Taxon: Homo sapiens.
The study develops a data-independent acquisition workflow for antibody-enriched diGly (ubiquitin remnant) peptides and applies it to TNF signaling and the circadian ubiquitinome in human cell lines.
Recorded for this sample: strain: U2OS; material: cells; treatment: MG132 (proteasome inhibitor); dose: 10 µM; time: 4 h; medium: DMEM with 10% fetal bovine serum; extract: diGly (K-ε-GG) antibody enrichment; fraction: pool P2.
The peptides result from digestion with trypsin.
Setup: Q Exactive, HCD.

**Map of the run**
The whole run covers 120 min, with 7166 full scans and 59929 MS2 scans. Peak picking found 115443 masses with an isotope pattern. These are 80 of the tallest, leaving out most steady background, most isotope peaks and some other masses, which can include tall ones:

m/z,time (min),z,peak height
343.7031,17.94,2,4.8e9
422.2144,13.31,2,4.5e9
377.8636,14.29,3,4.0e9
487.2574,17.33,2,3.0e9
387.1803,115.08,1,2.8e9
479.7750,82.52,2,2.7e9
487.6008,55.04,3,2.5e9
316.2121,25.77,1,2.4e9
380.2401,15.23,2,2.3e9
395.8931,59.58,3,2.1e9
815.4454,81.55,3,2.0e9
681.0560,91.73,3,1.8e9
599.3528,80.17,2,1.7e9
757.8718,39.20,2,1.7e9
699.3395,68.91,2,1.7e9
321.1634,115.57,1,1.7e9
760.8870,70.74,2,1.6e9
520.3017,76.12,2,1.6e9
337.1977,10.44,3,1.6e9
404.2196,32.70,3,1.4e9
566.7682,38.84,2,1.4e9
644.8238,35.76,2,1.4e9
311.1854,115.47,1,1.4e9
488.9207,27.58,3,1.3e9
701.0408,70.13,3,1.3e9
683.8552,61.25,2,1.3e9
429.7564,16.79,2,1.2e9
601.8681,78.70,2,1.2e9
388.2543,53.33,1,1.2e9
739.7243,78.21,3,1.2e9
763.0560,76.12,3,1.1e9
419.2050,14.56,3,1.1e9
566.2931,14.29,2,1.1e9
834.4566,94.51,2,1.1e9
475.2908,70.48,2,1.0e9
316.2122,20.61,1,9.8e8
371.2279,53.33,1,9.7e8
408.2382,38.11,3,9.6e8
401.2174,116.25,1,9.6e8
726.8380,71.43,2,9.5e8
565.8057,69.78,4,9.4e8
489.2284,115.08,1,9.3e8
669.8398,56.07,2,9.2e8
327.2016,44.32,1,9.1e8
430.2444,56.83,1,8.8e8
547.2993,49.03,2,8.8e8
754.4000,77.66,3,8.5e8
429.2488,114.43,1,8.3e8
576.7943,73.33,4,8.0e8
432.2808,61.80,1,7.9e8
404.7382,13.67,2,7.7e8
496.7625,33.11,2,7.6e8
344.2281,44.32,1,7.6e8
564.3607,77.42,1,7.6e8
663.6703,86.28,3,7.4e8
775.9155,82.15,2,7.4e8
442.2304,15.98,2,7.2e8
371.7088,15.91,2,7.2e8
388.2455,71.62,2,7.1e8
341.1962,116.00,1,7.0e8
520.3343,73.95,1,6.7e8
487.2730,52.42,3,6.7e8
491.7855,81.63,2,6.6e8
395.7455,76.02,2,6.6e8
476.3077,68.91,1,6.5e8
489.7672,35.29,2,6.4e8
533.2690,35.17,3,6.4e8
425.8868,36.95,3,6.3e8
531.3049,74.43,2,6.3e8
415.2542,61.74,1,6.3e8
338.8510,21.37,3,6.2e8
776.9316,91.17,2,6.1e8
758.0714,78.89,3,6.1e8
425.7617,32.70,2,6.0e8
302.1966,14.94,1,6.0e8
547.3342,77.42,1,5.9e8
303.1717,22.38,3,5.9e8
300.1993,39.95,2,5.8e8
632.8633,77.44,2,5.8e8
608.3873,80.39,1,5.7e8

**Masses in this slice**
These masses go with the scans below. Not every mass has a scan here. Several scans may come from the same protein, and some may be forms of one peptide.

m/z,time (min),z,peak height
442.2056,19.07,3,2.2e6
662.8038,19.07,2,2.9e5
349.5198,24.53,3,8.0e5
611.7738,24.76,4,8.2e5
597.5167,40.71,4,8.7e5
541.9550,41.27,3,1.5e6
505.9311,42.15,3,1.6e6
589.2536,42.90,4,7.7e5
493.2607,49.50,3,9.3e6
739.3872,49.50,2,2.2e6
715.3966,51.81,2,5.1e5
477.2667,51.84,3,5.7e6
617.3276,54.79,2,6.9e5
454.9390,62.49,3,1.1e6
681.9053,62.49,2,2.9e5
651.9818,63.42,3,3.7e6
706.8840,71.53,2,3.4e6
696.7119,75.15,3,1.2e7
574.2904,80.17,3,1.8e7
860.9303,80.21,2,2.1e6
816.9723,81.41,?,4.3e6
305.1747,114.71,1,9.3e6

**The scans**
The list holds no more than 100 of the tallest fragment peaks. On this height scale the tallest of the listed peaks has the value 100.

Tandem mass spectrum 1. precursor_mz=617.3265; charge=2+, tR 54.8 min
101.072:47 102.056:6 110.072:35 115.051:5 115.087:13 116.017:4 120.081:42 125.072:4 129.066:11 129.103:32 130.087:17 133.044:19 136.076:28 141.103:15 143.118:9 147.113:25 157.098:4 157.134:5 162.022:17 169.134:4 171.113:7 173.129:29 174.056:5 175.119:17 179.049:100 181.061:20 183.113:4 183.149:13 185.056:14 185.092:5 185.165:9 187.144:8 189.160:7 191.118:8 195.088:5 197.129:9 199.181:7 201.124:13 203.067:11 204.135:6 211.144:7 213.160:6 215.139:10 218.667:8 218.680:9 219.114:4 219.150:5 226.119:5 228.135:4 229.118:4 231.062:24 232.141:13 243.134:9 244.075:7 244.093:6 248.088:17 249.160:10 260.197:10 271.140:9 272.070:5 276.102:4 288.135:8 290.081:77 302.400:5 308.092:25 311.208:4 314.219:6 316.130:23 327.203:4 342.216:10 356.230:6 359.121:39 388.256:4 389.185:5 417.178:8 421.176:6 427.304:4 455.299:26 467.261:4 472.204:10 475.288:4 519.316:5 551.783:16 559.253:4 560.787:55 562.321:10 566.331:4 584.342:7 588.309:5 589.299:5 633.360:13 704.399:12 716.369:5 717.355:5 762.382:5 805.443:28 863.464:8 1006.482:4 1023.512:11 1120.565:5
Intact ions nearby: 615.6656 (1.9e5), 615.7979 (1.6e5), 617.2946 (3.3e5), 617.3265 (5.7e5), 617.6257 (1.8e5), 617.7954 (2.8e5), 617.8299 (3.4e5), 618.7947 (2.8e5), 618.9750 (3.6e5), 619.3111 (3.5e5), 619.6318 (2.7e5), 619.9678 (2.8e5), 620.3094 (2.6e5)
Candidates, best first:
1. IPW[Dioxidation]TAASSQLK, probable, 90%
Interpreted peaks: Q immonium (101.07) | y1-H2O (129.10) | y1-NH3 (130.09) | y1 (147.11) | a2 (183.15) | b2 (211.14) | y2 (260.20) | y3 (388.26) | y4 (475.29) | y10-H2O 2+ (551.78) | y10 2+ (560.79) | y5 (562.32) | y6 (633.36) | y7 (704.40) | y8 (805.44) | y9-NH3 (1006.48) | y9 (1023.51) | y10 (1120.57)

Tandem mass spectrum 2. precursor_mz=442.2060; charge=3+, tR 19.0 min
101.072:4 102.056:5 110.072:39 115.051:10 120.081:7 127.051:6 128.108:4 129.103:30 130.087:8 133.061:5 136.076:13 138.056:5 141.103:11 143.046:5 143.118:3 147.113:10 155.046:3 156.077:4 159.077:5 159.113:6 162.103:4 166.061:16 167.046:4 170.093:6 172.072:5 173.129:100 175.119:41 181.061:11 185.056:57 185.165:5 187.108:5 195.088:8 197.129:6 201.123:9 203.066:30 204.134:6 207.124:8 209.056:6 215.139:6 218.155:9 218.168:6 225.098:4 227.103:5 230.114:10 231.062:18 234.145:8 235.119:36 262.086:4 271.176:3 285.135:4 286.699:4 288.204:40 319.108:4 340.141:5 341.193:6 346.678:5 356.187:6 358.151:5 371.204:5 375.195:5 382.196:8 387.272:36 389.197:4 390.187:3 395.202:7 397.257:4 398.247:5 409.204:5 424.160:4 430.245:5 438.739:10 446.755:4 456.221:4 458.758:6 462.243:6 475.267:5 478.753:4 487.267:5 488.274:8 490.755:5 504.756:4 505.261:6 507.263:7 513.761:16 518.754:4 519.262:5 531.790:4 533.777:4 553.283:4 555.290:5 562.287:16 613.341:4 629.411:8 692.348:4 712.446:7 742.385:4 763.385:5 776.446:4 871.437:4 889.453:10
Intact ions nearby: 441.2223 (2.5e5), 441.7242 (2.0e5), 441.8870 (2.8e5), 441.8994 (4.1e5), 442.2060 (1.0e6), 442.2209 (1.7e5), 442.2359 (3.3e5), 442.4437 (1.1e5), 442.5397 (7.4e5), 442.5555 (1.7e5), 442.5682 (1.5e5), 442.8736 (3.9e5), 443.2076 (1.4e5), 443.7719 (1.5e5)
Candidates, best first:
1. DDGNM[Oxidation]M[Oxidation]K[GG]VLR, secure, 99%
Interpreted peaks: y1 (175.12) | a2 (203.07) | b2 (231.06) | y2-NH3 (271.18) | y2 (288.20) | y3 (387.27) | y6-CH4SO 2+ (430.25) | y6 2+ (462.24) | y7-CH4SO 2+ (487.27) | y7 2+ (519.26) | y4 (629.41) | y5-CH4SO (712.45) | y5 (776.45)

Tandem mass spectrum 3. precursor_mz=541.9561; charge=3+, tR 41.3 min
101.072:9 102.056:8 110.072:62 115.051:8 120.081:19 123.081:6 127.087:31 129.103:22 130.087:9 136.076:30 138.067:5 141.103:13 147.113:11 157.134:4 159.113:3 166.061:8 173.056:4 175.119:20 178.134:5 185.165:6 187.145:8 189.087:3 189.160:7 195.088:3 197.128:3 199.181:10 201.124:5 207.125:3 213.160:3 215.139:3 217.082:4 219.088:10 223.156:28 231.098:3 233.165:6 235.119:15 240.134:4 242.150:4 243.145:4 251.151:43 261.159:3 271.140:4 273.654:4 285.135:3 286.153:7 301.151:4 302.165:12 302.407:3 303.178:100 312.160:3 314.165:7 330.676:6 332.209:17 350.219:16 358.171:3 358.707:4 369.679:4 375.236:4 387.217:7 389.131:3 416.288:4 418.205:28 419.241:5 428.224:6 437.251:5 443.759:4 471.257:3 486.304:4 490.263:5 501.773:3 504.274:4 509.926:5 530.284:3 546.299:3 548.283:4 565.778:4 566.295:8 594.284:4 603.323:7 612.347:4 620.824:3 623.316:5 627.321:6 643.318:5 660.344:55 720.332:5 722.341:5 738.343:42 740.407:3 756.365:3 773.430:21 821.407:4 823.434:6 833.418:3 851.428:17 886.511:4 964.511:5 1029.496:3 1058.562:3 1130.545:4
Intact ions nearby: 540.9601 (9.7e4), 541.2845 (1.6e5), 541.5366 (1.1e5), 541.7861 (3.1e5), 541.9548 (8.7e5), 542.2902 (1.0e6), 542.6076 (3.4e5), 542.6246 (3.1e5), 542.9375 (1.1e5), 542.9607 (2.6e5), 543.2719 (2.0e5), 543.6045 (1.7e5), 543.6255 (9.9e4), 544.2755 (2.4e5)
Candidates, best first:
1. HLVSEGDLLK[GG]DQR, secure, 99%
Interpreted peaks: Q immonium (101.07) | E immonium (102.06) | H immonium (110.07) | internal GD (173.06) | y1 (175.12) | internal LV-CO (185.17) | internal SE-CO (189.09) | internal LV (213.16) | internal SE (217.08) | a2 (223.16) | b2 (251.15) | y2-NH3 (286.15) | y2 (303.18) | b6 2+ (312.16) | y4 2+ (330.68) | b3-H2O (332.21) | b3 (350.22) | internal K[GG]D (358.17) | b7 2+ (369.68) | y5 2+ (387.22) | internal SEGD (389.13) | y3 (418.21) | b4-H2O (419.24) | b4 (437.25) | y6 2+ (443.76) | internal LK[GG]D (471.26) | b5-H2O (548.28) | b5 (566.30) | b6 (623.32) | y4-NH3 (643.32) | y4 (660.34) | b7-H2O (720.33) | b7 (738.34) | y5 (773.43) | a8 (823.43) | b8-H2O (833.42) | b8 (851.43) | y6 (886.51) | b9 (964.51) | y8 (1058.56)

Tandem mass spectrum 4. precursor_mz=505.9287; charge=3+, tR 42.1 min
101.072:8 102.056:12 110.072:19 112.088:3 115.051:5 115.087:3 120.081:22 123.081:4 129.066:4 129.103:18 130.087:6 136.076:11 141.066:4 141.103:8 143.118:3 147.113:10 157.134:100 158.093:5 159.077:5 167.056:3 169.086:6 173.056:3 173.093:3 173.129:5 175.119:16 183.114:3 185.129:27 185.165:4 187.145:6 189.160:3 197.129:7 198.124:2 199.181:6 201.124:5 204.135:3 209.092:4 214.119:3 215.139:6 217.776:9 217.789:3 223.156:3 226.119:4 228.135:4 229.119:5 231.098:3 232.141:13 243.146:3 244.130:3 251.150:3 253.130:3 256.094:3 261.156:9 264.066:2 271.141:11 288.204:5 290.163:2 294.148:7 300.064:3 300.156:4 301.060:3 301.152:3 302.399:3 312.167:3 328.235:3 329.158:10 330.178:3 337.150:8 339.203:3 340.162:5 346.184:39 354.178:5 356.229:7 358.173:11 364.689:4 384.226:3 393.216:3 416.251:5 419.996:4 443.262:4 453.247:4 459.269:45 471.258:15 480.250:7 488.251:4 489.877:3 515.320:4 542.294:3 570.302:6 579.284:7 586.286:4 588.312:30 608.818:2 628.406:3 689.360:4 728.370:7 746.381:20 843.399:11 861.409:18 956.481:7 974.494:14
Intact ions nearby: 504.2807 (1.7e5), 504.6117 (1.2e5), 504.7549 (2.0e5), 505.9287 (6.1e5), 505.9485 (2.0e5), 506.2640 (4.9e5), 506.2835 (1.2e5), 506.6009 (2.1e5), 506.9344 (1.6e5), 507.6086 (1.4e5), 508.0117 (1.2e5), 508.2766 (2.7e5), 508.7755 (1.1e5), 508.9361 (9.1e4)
Candidates, best first:
1. ALDK[GG]LDGTEINGR, secure, 99%
Interpreted peaks: E immonium (102.06) | R-NH3 immonium (112.09) | internal GT-H2O (141.07) | a2 (157.13) | y1-NH3 (158.09) | internal GT (159.08) | internal DG (173.06) | y1 (175.12) | b2 (185.13) | internal LD-CO (201.12) | internal IN (228.14) | internal LD (229.12) | internal TE (231.10) | y2 (232.14) | b3 (300.16) | internal K[GG]L-CO (328.24) | y3-NH3 (329.16) | internal DK[GG]-CO (330.18) | y3 (346.18) | internal K[GG]L (356.23) | internal DK[GG] (358.17) | y7-H2O 2+ (364.69) | y4 (459.27) | internal LDK[GG] (471.26) | b4 (542.29) | y5-H2O (570.30) | internal DK[GG]LD (586.29) | y5 (588.31) | y10 2+ (608.82) | y6 (689.36) | y7-H2O (728.37) | y7 (746.38) | y8-H2O (843.40) | y8 (861.41) | y9-H2O (956.48) | y9 (974.49)

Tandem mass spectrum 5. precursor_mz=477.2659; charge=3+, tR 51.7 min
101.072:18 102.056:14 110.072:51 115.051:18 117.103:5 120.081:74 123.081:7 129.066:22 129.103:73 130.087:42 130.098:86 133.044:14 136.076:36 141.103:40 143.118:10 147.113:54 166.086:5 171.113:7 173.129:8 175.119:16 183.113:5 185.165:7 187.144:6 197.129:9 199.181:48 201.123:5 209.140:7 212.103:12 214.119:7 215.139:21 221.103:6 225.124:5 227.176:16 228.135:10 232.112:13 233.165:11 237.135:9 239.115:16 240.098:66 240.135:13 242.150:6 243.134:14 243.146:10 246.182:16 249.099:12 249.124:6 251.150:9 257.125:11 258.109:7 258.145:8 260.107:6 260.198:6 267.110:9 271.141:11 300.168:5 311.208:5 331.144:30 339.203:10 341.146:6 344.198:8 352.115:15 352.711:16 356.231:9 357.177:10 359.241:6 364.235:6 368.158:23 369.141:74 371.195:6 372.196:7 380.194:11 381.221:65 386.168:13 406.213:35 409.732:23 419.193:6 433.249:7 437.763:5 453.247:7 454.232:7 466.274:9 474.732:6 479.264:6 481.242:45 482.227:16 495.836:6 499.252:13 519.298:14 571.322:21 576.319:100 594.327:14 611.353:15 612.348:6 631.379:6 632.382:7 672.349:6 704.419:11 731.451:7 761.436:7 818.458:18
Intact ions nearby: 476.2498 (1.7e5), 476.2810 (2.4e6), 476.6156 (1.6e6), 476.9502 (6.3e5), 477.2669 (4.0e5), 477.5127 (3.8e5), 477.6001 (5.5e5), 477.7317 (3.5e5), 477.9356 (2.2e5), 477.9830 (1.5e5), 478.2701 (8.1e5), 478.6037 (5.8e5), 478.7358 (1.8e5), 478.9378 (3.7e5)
Candidates, best first:
1. QQELIK[GG]GIC[Carbamidomethyl]VK, secure, 99%
Interpreted peaks: a1 (101.07) | E immonium (102.06) | y1-H2O (129.10) | y1-NH3 (130.09) | C(cam) immonium (133.04) | y1 (147.11) | b2-H2O (239.12) | b2-NH3 (240.10) | y2 (246.18) | b2 (257.13) | internal GIC[Carbamidomethyl] (331.14) | b3-H2O (368.16) | b3-NH3 (369.14) | internal QEL (371.20) | b3 (386.17) | y3 (406.21) | y6 2+ (409.73) | y7 2+ (466.27) | b4-H2O (481.24) | b4-NH3 (482.23) | b4 (499.25) | y4 (519.30) | y5 (576.32) | b5-H2O (594.33) | y6 (818.46)

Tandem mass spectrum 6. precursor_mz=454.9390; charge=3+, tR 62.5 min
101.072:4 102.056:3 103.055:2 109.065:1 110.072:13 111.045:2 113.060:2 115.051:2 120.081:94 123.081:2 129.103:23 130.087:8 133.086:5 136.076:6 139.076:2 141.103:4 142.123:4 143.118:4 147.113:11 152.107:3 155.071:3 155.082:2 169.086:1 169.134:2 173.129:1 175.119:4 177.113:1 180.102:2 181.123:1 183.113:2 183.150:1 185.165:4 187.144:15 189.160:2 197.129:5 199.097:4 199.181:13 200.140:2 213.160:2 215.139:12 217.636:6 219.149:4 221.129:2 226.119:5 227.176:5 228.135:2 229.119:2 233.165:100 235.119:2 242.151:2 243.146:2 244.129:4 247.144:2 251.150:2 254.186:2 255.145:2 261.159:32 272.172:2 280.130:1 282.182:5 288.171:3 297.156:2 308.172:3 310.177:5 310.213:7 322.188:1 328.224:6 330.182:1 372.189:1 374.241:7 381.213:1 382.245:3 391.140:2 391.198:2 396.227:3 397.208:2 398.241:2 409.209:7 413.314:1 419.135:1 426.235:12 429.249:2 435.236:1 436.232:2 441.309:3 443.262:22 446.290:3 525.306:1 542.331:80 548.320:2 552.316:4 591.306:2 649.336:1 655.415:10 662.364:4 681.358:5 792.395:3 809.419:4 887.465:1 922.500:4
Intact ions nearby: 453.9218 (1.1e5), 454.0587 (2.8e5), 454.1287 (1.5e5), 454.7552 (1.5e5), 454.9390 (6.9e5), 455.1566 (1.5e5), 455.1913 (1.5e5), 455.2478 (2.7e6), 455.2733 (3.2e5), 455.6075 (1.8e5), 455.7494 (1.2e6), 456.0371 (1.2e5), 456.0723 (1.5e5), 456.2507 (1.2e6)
Candidates, best first:
1. LTLILQEK[GG]YK, probable, 90%
Interpreted peaks: Q immonium (101.07) | E immonium (102.06) | y1-H2O (129.10) | y1-NH3 (130.09) | Y immonium (136.08) | y1 (147.11) | a2 (187.14) | b2-H2O (197.13) | b2 (215.14) | y2 (310.18) | b3-H2O (310.21) | b3 (328.22) | a4 (413.31) | b4 (441.31) | y3 (552.32) | y4 (681.36) | y5-NH3 (792.40) | y5 (809.42) | y6 (922.50)

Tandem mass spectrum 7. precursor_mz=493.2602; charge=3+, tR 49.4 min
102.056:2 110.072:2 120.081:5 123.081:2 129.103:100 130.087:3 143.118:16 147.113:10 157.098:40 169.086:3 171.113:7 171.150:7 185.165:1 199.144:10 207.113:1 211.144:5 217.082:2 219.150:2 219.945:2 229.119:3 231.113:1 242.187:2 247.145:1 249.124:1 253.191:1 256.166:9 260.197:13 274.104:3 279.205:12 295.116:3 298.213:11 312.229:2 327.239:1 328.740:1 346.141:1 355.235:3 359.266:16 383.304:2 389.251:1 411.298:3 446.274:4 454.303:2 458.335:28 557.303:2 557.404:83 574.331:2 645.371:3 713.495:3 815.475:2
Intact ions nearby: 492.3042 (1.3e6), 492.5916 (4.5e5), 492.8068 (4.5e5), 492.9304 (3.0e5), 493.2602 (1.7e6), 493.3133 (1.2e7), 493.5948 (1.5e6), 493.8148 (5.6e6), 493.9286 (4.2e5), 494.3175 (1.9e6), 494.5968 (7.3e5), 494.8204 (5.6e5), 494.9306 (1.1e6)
Candidates, best first:
1. GLEFSEGLAQGK[GG]K, probable, 90%
Interpreted peaks: E immonium (102.06) | F immonium (120.08) | y1-H2O (129.10) | y1-NH3 (130.09) | a2 (143.12) | y1 (147.11) | b2 (171.11) | y2 (389.25) | y3 (446.27) | y4-NH3 (557.30) | y4 (574.33) | y5 (645.37) | y7 (815.48)

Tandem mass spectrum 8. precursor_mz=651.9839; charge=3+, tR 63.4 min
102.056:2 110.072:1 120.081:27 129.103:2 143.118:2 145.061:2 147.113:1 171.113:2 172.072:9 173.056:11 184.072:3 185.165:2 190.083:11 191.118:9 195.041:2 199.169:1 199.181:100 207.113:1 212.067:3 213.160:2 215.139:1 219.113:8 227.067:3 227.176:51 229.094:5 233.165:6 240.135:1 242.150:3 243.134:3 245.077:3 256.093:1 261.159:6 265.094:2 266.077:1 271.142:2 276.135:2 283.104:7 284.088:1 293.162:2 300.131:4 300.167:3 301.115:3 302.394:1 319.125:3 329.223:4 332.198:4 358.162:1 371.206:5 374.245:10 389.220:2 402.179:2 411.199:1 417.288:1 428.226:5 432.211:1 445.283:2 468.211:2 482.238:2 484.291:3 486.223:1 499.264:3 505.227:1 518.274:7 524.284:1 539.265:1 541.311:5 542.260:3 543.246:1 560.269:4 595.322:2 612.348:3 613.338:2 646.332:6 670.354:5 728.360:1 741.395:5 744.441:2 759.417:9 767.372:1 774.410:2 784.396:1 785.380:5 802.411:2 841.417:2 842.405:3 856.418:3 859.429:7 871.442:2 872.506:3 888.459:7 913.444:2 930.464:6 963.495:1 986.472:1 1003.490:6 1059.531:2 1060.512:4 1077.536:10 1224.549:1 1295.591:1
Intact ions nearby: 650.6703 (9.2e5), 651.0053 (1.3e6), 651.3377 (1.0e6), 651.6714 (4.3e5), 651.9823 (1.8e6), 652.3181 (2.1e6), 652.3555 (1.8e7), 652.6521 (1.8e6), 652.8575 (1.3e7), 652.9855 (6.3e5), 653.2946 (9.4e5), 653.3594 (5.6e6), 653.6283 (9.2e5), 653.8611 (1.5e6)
Candidates, best first:
1. NNAFIVASFENK[GG]DENK, favoured, 70%
2. NNAFIVASFENKDENK[GG], outside chance, 5%
3. something unlisted, outside chance, 25%
Same sequence; the site is what is uncertain.
Interpreted peaks (first sequence): E immonium (102.06) | F immonium (120.08) | y1-H2O (129.10) | y1 (147.11) | b2-NH3 (212.07) | b2 (229.09) | y2 (261.16) | b3-NH3 (283.10) | b3 (300.13) | y4 (505.23) | y9 (1224.55) | y10 (1295.59)

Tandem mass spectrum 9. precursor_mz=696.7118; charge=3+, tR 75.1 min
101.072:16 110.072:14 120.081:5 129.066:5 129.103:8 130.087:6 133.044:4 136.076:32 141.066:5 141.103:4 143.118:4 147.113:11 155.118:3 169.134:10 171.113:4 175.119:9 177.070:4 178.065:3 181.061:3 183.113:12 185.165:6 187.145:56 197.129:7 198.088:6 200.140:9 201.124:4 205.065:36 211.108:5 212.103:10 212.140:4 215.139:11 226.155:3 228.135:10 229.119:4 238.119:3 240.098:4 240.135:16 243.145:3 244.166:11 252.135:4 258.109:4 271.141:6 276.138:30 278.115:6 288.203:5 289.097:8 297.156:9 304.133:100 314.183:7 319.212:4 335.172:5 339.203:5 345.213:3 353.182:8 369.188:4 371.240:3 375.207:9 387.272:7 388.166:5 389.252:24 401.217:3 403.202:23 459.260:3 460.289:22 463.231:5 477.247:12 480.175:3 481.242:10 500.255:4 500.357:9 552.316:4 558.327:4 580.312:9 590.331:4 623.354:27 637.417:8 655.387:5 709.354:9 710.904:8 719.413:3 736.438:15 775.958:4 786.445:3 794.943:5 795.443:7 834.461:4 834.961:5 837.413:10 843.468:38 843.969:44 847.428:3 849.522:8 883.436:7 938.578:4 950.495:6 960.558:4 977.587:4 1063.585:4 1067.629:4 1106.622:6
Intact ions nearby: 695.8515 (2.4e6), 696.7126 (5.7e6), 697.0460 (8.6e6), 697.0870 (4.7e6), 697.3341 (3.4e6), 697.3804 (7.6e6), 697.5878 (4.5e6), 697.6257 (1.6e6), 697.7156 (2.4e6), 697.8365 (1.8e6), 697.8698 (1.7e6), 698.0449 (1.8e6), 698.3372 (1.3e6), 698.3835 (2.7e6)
Candidates, best first:
1. M[Oxidation]GVVPPGTQVEQLLYAK[GG]K, secure, 99%
Interpreted peaks: Q immonium (101.07) | y1-H2O (129.10) | y1-NH3 (130.09) | Y immonium (136.08) | b2-CH4SO (141.07) | y1 (147.11) | internal VP-CO (169.13) | a2 (177.07) | internal VP (197.13) | internal QV-CO (200.14) | internal VE-CO (201.12) | b2 (205.07) | internal VE-H2O (211.11) | internal QV (228.14) | internal VE (229.12) | internal EQ-H2O (240.10) | b3-CH4SO (240.14) | internal PPG (252.14) | internal EQ (258.11) | a3 (276.14) | b3 (304.13) | internal AK[GG] (314.18) | b4-CH4SO (339.20) | internal PPGT (353.18) | y2-H2O (371.24) | a4 (375.21) | y2 (389.25) | b4 (403.20) | y3 (460.29) | internal YAK[GG] (477.25) | internal PPGTQ (481.24) | b5 (500.26) | internal PPGTQV (580.31) | b7-CH4SO (590.33) | y4 (623.35) | y5-NH3 (719.41) | y5 (736.44) | y13 2+ (794.94) | y13 2+ isotope (795.44) | y14-H2O 2+ (834.46) | y14-NH3 2+ (834.96) | y14 2+ (843.47) | y14 2+ isotope (843.97) | y6 (849.52) | b9 (883.44) | y7-NH3 (960.56) | y7 (977.59) | y8 (1106.62)

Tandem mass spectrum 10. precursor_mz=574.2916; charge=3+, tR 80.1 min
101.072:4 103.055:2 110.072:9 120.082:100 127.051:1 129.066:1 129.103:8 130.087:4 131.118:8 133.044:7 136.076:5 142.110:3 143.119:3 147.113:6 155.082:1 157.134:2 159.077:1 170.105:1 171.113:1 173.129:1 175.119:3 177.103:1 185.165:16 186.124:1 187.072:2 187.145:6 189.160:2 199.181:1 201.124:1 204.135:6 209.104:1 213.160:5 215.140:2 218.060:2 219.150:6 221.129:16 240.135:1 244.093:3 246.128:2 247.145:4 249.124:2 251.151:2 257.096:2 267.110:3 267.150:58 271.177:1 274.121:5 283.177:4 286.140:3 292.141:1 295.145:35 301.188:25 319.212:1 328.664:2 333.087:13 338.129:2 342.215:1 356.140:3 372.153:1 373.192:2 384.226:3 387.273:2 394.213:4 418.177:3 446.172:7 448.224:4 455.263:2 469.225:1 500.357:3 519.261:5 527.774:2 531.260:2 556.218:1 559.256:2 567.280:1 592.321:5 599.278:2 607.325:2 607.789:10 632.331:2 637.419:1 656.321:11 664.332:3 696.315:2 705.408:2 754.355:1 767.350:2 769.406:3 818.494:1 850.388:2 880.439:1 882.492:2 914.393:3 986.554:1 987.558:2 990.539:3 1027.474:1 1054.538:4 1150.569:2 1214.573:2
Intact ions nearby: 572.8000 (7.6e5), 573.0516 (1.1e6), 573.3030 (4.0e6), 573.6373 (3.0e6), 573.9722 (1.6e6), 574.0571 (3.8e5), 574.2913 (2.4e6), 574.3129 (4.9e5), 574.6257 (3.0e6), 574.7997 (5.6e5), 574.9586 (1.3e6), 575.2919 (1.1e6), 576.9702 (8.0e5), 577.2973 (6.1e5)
Candidates, best first:
1. FFVLC[Carbamidomethyl]GDLIHAM[Oxidation]PGK, secure, 99%
Interpreted peaks: H immonium (110.07) | F immonium (120.08) | y1-H2O (129.10) | y1-NH3 (130.09) | C(cam) immonium (133.04) | y1 (147.11) | internal PG (155.08) | internal VL-CO (185.17) | y2-H2O (186.12) | y2 (204.14) | internal HA (209.10) | internal VL (213.16) | internal C[Carbamidomethyl]G (218.06) | internal FV-CO (219.15) | internal LC[Carbamidomethyl]-CO (246.13) | internal FV (247.15) | internal IH (251.15) | a2 (267.15) | internal LC[Carbamidomethyl] (274.12) | y3-H2O (283.18) | internal GDL (286.14) | b2 (295.15) | y3 (301.19) | y6 2+ (328.66) | internal C[Carbamidomethyl]GD (333.09) | internal HAM[Oxidation] (356.14) | internal VLC[Carbamidomethyl] (373.19) | y4-CH4SO (384.23) | b3 (394.21) | internal LC[Carbamidomethyl]GD (446.17) | y4 (448.22) | y5-CH4SO (455.26) | internal IHAM[Oxidation] (469.23) | y5 (519.26) | y10 2+ (527.77) | y6-CH4SO (592.32) | y11-NH3 2+ (599.28) | y11 2+ (607.79) | y12-CH4SO 2+ (632.33) | y6 (656.32) | y12 2+ (664.33) | y7-CH4SO (705.41) | y7 (769.41) | y8-CH4SO (818.49) | y8 (882.49) | y10-CH4SO (990.54) | y10 (1054.54) | y11-CH4SO (1150.57) | y11 (1214.57)

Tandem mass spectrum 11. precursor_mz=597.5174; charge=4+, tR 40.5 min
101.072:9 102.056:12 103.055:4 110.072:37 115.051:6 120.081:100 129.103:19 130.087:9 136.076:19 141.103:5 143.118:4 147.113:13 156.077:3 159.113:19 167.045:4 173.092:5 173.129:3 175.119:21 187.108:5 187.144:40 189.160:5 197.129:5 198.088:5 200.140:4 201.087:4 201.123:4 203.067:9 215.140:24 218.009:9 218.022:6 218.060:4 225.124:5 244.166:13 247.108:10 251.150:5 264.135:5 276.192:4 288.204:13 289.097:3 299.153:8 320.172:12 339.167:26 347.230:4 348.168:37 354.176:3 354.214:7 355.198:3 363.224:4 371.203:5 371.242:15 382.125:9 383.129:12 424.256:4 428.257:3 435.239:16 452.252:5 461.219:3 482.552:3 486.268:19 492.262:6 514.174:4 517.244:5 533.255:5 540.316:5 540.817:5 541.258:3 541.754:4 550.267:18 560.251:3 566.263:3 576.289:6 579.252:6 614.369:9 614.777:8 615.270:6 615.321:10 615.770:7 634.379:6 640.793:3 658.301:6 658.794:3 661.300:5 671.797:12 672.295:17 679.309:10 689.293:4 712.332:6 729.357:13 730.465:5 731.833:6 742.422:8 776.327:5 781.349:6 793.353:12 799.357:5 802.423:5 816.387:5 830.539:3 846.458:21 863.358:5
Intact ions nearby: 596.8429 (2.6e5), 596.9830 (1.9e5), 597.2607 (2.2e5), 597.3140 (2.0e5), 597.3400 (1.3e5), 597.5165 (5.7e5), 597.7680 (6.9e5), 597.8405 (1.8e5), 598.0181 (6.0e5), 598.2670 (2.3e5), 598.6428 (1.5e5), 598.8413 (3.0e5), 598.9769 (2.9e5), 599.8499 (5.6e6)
Candidates, best first:
1. QYK[GG]EAIHDM[Oxidation]NFSNEDM[Oxidation]IR, probable, 90%
Interpreted peaks: a1 (101.07) | E immonium (102.06) | H immonium (110.07) | F immonium (120.08) | Y immonium (136.08) | y1 (175.12) | a2 (264.14) | y2 (288.20) | y3-CH4SO (371.24) | y3 (435.24) | y4-CH4SO (486.27) | internal HDM[Oxidation]N (514.17) | b3-NH3 (517.24) | b8-H2O 2+ (541.26) | b8-NH3 2+ (541.75) | y4 (550.27) | b9-H2O 2+ (614.78) | b9-NH3 2+ (615.27) | b9-NH3 2+ isotope (615.77) | y5-H2O (661.30) | b10-H2O 2+ (671.80) | b10-NH3 2+ (672.30) | y5 (679.31) | y6-CH4SO (729.36) | y6-NH3 (776.33) | y6 (793.35) | y7-CH4SO (816.39) | y7-NH3 (863.36)

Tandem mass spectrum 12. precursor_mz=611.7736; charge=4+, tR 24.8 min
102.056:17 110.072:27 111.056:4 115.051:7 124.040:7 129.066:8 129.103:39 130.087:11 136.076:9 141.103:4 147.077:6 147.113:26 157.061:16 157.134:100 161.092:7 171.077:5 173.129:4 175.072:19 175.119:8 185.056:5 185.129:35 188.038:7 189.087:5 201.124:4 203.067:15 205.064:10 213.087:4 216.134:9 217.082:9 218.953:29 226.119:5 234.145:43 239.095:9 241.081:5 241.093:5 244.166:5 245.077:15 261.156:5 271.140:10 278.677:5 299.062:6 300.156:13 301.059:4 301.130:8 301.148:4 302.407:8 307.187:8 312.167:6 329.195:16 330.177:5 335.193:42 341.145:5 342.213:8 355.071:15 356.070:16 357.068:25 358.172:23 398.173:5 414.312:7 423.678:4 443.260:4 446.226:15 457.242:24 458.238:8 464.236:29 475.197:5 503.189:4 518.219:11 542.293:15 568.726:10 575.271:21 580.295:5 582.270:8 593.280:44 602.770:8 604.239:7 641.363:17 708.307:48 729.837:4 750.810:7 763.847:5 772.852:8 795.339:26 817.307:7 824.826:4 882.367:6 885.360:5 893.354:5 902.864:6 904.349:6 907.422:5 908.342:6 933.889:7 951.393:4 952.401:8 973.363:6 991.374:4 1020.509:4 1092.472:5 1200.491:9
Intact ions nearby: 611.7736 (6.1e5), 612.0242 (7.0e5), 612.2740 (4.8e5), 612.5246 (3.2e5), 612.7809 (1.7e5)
Candidates, best first:
1. ALDK[GG]VTSDYHSGSSSSDEETSK, secure, 99%
Interpreted peaks: E immonium (102.06) | H immonium (110.07) | y1-H2O (129.10) | y1-NH3 (130.09) | Y immonium (136.08) | internal SS-CO (147.08) | y1 (147.11) | internal SS-H2O (157.06) | a2 (157.13) | internal TS-CO (161.09) | internal TS-H2O (171.08) | internal VT-CO (173.13) | internal SS (175.07) | internal SD-H2O (185.06) | b2 (185.13) | internal TS (189.09) | internal VT (201.12) | internal SD (203.07) | y2-H2O (216.13) | internal DE-CO (217.08) | y2 (234.15) | internal DE (245.08) | b3 (300.16) | internal YH (301.13) | internal DK[GG]-CO (330.18) | y3 (335.19) | internal K[GG]V (342.21) | internal DK[GG] (358.17) | y7 2+ (398.17) | internal K[GG]VT (443.26) | y4-H2O (446.23) | internal DK[GG]V (457.24) | y4 (464.24) | internal SDYH (503.19) | b4 (542.29) | y5-H2O (575.27) | y5 (593.28) | b5 (641.36) | y6 (708.31) | b13-NH3 2+ (729.84) | y14 2+ (750.81) | b14-H2O 2+ (772.85) | y7 (795.34) | y8 (882.37) | y17-H2O 2+ (893.35) | y9-H2O (951.39) | y12 (1200.49)

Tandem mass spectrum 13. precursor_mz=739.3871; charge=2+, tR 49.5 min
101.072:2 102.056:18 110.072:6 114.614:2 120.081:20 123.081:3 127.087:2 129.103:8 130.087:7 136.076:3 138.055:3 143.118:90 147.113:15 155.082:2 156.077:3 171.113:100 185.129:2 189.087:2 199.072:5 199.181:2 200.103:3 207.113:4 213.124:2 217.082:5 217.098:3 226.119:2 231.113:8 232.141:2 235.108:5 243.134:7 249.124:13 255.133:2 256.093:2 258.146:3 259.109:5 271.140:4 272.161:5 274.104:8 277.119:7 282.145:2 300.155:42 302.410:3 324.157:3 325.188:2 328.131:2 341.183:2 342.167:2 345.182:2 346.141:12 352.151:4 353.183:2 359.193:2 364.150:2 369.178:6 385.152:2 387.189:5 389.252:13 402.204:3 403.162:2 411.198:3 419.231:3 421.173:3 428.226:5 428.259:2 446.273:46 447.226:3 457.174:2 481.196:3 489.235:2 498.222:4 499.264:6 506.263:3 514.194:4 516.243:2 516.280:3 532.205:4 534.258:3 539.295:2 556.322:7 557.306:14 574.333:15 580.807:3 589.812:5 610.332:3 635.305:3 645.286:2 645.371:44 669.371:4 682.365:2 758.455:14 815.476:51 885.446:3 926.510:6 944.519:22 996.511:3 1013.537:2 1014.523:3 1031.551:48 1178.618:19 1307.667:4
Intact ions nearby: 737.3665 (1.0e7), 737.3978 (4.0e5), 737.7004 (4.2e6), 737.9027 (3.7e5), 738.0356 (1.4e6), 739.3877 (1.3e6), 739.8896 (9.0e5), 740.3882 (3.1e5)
The same neutral mass as scan 7, at another charge and at about the same time. The peaks in common include scan 7's b2, y1, y2, y3, y4, y5 and y7.
Candidates, best first:
1. GLEFSEGLAQGK[GG]K, secure, 99%
Interpreted peaks: Q immonium (101.07) | E immonium (102.06) | F immonium (120.08) | y1-H2O (129.10) | y1-NH3 (130.09) | a2 (143.12) | y1 (147.11) | b2 (171.11) | internal LA (185.13) | internal SE-CO (189.09) | internal SE-H2O (199.07) | internal AQ (200.10) | internal FS-CO (207.11) | internal SE (217.08) | internal FS-H2O (217.10) | internal FS (235.11) | internal LE (243.13) | internal EF-CO (249.12) | internal SEG-H2O (256.09) | internal EF-H2O (259.11) | a3 (272.16) | internal SEG (274.10) | internal EF (277.12) | b3-H2O (282.15) | b3 (300.16) | internal EFS-H2O (346.14) | internal EFS (364.15) | internal SEGL (387.19) | y2 (389.25) | a4 (419.23) | internal FSEG (421.17) | internal QGK[GG] (428.23) | y3 (446.27) | b4 (447.23) | internal AQGK[GG] (499.26) | a5 (506.26) | b5-H2O (516.24) | y9 2+ (516.28) | b5 (534.26) | y4-H2O (556.32) | y4-NH3 (557.31) | y4 (574.33) | y10-H2O 2+ (580.81) | y10 2+ (589.81) | b6-H2O (645.29) | y5 (645.37) | y6 (758.46) | y7 (815.48) | y8-H2O (926.51) | y8 (944.52) | y9-H2O (1013.54) | y9-NH3 (1014.52) | y9 (1031.55) | y10 (1178.62) | y11 (1307.67)

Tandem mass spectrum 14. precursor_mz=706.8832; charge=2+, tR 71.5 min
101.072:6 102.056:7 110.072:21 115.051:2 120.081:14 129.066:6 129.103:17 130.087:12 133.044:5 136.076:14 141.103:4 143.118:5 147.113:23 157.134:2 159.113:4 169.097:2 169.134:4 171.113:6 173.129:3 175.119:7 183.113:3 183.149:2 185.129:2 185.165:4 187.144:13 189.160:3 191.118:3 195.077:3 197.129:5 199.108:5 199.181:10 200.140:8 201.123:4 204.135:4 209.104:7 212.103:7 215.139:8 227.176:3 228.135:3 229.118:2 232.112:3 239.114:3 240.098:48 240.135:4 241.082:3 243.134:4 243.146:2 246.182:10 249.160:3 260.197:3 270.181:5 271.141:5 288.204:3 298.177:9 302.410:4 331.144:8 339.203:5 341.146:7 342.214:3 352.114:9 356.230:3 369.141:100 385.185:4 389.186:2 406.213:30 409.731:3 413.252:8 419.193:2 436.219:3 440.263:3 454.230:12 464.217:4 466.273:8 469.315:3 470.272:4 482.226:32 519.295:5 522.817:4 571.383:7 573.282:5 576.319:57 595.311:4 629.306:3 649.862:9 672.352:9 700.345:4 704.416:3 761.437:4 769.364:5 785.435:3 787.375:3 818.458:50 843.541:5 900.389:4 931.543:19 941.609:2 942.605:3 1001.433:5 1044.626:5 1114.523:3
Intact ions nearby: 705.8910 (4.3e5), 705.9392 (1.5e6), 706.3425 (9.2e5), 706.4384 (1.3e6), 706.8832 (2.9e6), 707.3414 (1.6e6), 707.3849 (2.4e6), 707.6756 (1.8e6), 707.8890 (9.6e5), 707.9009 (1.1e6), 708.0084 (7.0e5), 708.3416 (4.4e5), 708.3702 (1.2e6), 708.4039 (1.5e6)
Compared with scan 5, the neutral mass is about 17.02 Da lighter. Shared peaks include scan 5's y1, y2, y3, y4, y5, y6, y6 2+ and y7 2+. Shifted by that mass: scan 5's b2 to 240.10, b3 to 369.14, b4 to 482.23.
Candidates, best first:
1. [Gln->pyro-Glu]-QQELIK[GG]GIC[Carbamidomethyl]VK, secure, 99%
Interpreted peaks: Q immonium (101.07) | E immonium (102.06) | y1-H2O (129.10) | y1-NH3 (130.09) | C(cam) immonium (133.04) | internal GI-CO (143.12) | y1 (147.11) | internal GI (171.11) | internal LI-CO (199.18) | a2 (212.10) | internal EL-CO (215.14) | internal LI (227.18) | b2 (240.10) | internal EL (243.13) | y2 (246.18) | internal GIC[Carbamidomethyl] (331.14) | a3 (341.15) | b3-NH3 (352.11) | internal IK[GG] (356.23) | b3 (369.14) | y3-NH3 (389.19) | y3 (406.21) | y6 2+ (409.73) | internal IK[GG]G (413.25) | a4 (454.23) | b4-H2O (464.22) | y7 2+ (466.27) | internal LIK[GG] (469.32) | b4 (482.23) | y4 (519.30) | y8 2+ (522.82) | internal K[GG]GIC[Carbamidomethyl] (573.28) | y5 (576.32) | b5 (595.31) | y6 (818.46) | y7 (931.54) | y8 (1044.63)
Likely co-fragmented peptide: HTFSGVASVESSSGEAFHVGK (3+), giving y2 (204.14) | b2 (239.11) | y4 (440.26) | b6 (629.31) | b7 (700.35) | b8 (787.38)

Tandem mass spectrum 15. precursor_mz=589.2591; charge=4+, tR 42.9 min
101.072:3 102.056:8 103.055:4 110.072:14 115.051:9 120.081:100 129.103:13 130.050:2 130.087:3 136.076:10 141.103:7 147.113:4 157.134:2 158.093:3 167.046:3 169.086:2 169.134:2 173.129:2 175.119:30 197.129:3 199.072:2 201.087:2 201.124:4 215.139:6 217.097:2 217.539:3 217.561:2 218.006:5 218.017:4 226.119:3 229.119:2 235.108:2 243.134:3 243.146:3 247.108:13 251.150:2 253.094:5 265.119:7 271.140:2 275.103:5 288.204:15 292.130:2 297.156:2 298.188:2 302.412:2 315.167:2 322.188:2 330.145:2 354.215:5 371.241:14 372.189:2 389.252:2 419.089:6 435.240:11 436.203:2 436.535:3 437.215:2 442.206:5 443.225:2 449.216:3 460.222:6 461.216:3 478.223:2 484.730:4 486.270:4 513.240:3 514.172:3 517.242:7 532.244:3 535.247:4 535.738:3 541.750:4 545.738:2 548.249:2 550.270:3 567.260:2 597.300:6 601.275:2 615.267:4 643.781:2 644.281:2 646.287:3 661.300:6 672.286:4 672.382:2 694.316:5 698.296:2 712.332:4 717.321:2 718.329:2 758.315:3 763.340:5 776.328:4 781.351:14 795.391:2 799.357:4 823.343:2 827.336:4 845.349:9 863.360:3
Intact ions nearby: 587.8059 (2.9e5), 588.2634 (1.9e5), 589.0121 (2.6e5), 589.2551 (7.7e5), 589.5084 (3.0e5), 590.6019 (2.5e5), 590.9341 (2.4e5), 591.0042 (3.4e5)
Compared with scan 11, this peptide measures about 33.03 Da lighter. The peaks in common include that scan's y1, y2, y3 and y4.
Candidates, best first:
1. [Gln->pyro-Glu]-QYK[GG]EAIHDMNFSNEDM[Oxidation]IR, secure, 99%
Interpreted peaks: Q immonium (101.07) | E immonium (102.06) | H immonium (110.07) | F immonium (120.08) | Y immonium (136.08) | y1-NH3 (158.09) | y1 (175.12) | internal EA (201.09) | internal FS-H2O (217.10) | internal FS (235.11) | a2 (247.11) | internal IH (251.15) | internal HD (253.09) | b2 (275.10) | y2 (288.20) | internal AIH (322.19) | y3-CH4SO (371.24) | internal K[GG]E (372.19) | y3 (435.24) | internal AIHD (437.22) | internal K[GG]EA (443.23) | y4-CH4SO (486.27) | b3 (517.24) | b8 2+ (541.75) | y4 (550.27) | b4 (646.29) | y5-H2O (661.30) | b5 (717.32) | y6-NH3 (776.33) | y7-NH3 (863.36)

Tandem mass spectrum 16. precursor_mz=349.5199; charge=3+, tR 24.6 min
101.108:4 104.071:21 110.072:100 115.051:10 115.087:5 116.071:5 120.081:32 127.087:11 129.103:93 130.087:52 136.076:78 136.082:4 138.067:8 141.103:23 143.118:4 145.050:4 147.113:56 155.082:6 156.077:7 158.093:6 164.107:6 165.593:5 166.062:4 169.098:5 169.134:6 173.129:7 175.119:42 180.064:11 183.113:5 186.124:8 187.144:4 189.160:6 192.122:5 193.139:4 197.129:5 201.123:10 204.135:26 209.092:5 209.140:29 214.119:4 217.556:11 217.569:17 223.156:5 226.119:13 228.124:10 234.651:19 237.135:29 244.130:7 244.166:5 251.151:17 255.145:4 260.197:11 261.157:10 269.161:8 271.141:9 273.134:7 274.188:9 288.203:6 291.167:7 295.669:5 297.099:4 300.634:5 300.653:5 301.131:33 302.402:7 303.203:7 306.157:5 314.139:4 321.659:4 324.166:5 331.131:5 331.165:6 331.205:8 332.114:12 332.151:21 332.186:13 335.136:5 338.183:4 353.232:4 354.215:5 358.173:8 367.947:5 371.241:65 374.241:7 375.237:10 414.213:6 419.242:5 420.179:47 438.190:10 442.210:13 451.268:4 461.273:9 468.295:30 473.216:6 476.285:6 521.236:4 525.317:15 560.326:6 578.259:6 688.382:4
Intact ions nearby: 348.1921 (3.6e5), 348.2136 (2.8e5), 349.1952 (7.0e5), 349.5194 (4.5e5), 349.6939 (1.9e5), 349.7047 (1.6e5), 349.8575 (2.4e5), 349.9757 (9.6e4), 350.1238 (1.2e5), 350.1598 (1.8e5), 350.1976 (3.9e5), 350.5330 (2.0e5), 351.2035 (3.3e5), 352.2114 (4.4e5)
Candidates, best first:
1. DK[GG]YGPPVR picked at isotope +1, secure, 99%
Interpreted peaks: Y immonium (136.08) | y1-NH3 (158.09) | y1 (175.12) | y3 2+ (186.12) | y4 2+ (234.65) | y2 (274.19) | y3-H2O (353.23) | y3-NH3 (354.22) | b2 (358.17) | y3 (371.24) | y4-NH3 (451.27) | y4 (468.30) | b3 (521.24) | y5 (525.32) | b4 (578.26) | y6 (688.38)

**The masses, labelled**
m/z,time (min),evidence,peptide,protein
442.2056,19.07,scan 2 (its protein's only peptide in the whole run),DDGNM[Oxidation]M[Oxidation]K[GG]VLR,WSB1 (rests on one peptide)
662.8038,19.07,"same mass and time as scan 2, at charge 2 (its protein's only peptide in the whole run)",DDGNM[Oxidation]M[Oxidation]K[GG]VLR,WSB1 (rests on one peptide)
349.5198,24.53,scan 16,DK[GG]YGPPVR picked at isotope +1,SRSF6
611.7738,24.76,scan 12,ALDK[GG]VTSDYHSGSSSSDEETSK,BTG3
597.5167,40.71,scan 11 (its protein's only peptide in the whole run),QYK[GG]EAIHDM[Oxidation]NFSNEDM[Oxidation]IR,TCEAL2 (rests on one peptide)
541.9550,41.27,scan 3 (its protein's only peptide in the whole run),HLVSEGDLLK[GG]DQR,STK40 (rests on one peptide)
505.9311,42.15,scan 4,ALDK[GG]LDGTEINGR,SRSF6
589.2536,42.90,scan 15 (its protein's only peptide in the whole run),[Gln->pyro-Glu]-QYK[GG]EAIHDMNFSNEDM[Oxidation]IR,TCEAL2 (rests on one peptide)
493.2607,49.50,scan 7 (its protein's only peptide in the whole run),GLEFSEGLAQGK[GG]K,NOG (rests on one peptide)
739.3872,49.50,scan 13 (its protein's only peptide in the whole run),GLEFSEGLAQGK[GG]K,NOG (rests on one peptide)
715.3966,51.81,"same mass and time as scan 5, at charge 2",QQELIK[GG]GIC[Carbamidomethyl]VK,SFXN2
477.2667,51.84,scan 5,QQELIK[GG]GIC[Carbamidomethyl]VK,SFXN2
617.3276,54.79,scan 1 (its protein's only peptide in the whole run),IPW[Dioxidation]TAASSQLK,SLIRP (rests on one peptide)
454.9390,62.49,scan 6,LTLILQEK[GG]YK,BTG3
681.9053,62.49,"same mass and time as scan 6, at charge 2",LTLILQEK[GG]YK,BTG3
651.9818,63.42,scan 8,NNAFIVASFENK[GG]DENK (uncertain),"BTG3, if the peptide is right"
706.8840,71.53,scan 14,[Gln->pyro-Glu]-QQELIK[GG]GIC[Carbamidomethyl]VK,SFXN2
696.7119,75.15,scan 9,M[Oxidation]GVVPPGTQVEQLLYAK[GG]K,SFXN2
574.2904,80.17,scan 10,FFVLC[Carbamidomethyl]GDLIHAM[Oxidation]PGK,CPPED1
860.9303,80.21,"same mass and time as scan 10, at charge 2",FFVLC[Carbamidomethyl]GDLIHAM[Oxidation]PGK,CPPED1
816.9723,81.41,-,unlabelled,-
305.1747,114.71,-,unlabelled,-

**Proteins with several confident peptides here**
- Scans 4 and 16: 2 peptides of Serine/arginine-rich splicing factor 6 (SRSF6, Q13247). These scans cover residues 100-107 and 162-174 of its 344 residues.
- Scans 5, 9 and 14: 2 peptides of Sideroflexin-2 (SFXN2, Q96NB2). These scans cover residues 55-72 and 197-207 of its 322 residues.
- Scans 6 and 12: 2 peptides of Protein BTG3 (BTG3, Q14201). These scans cover residues 34-43 and 134-155 of its 252 residues. Scan 8 may belong here too.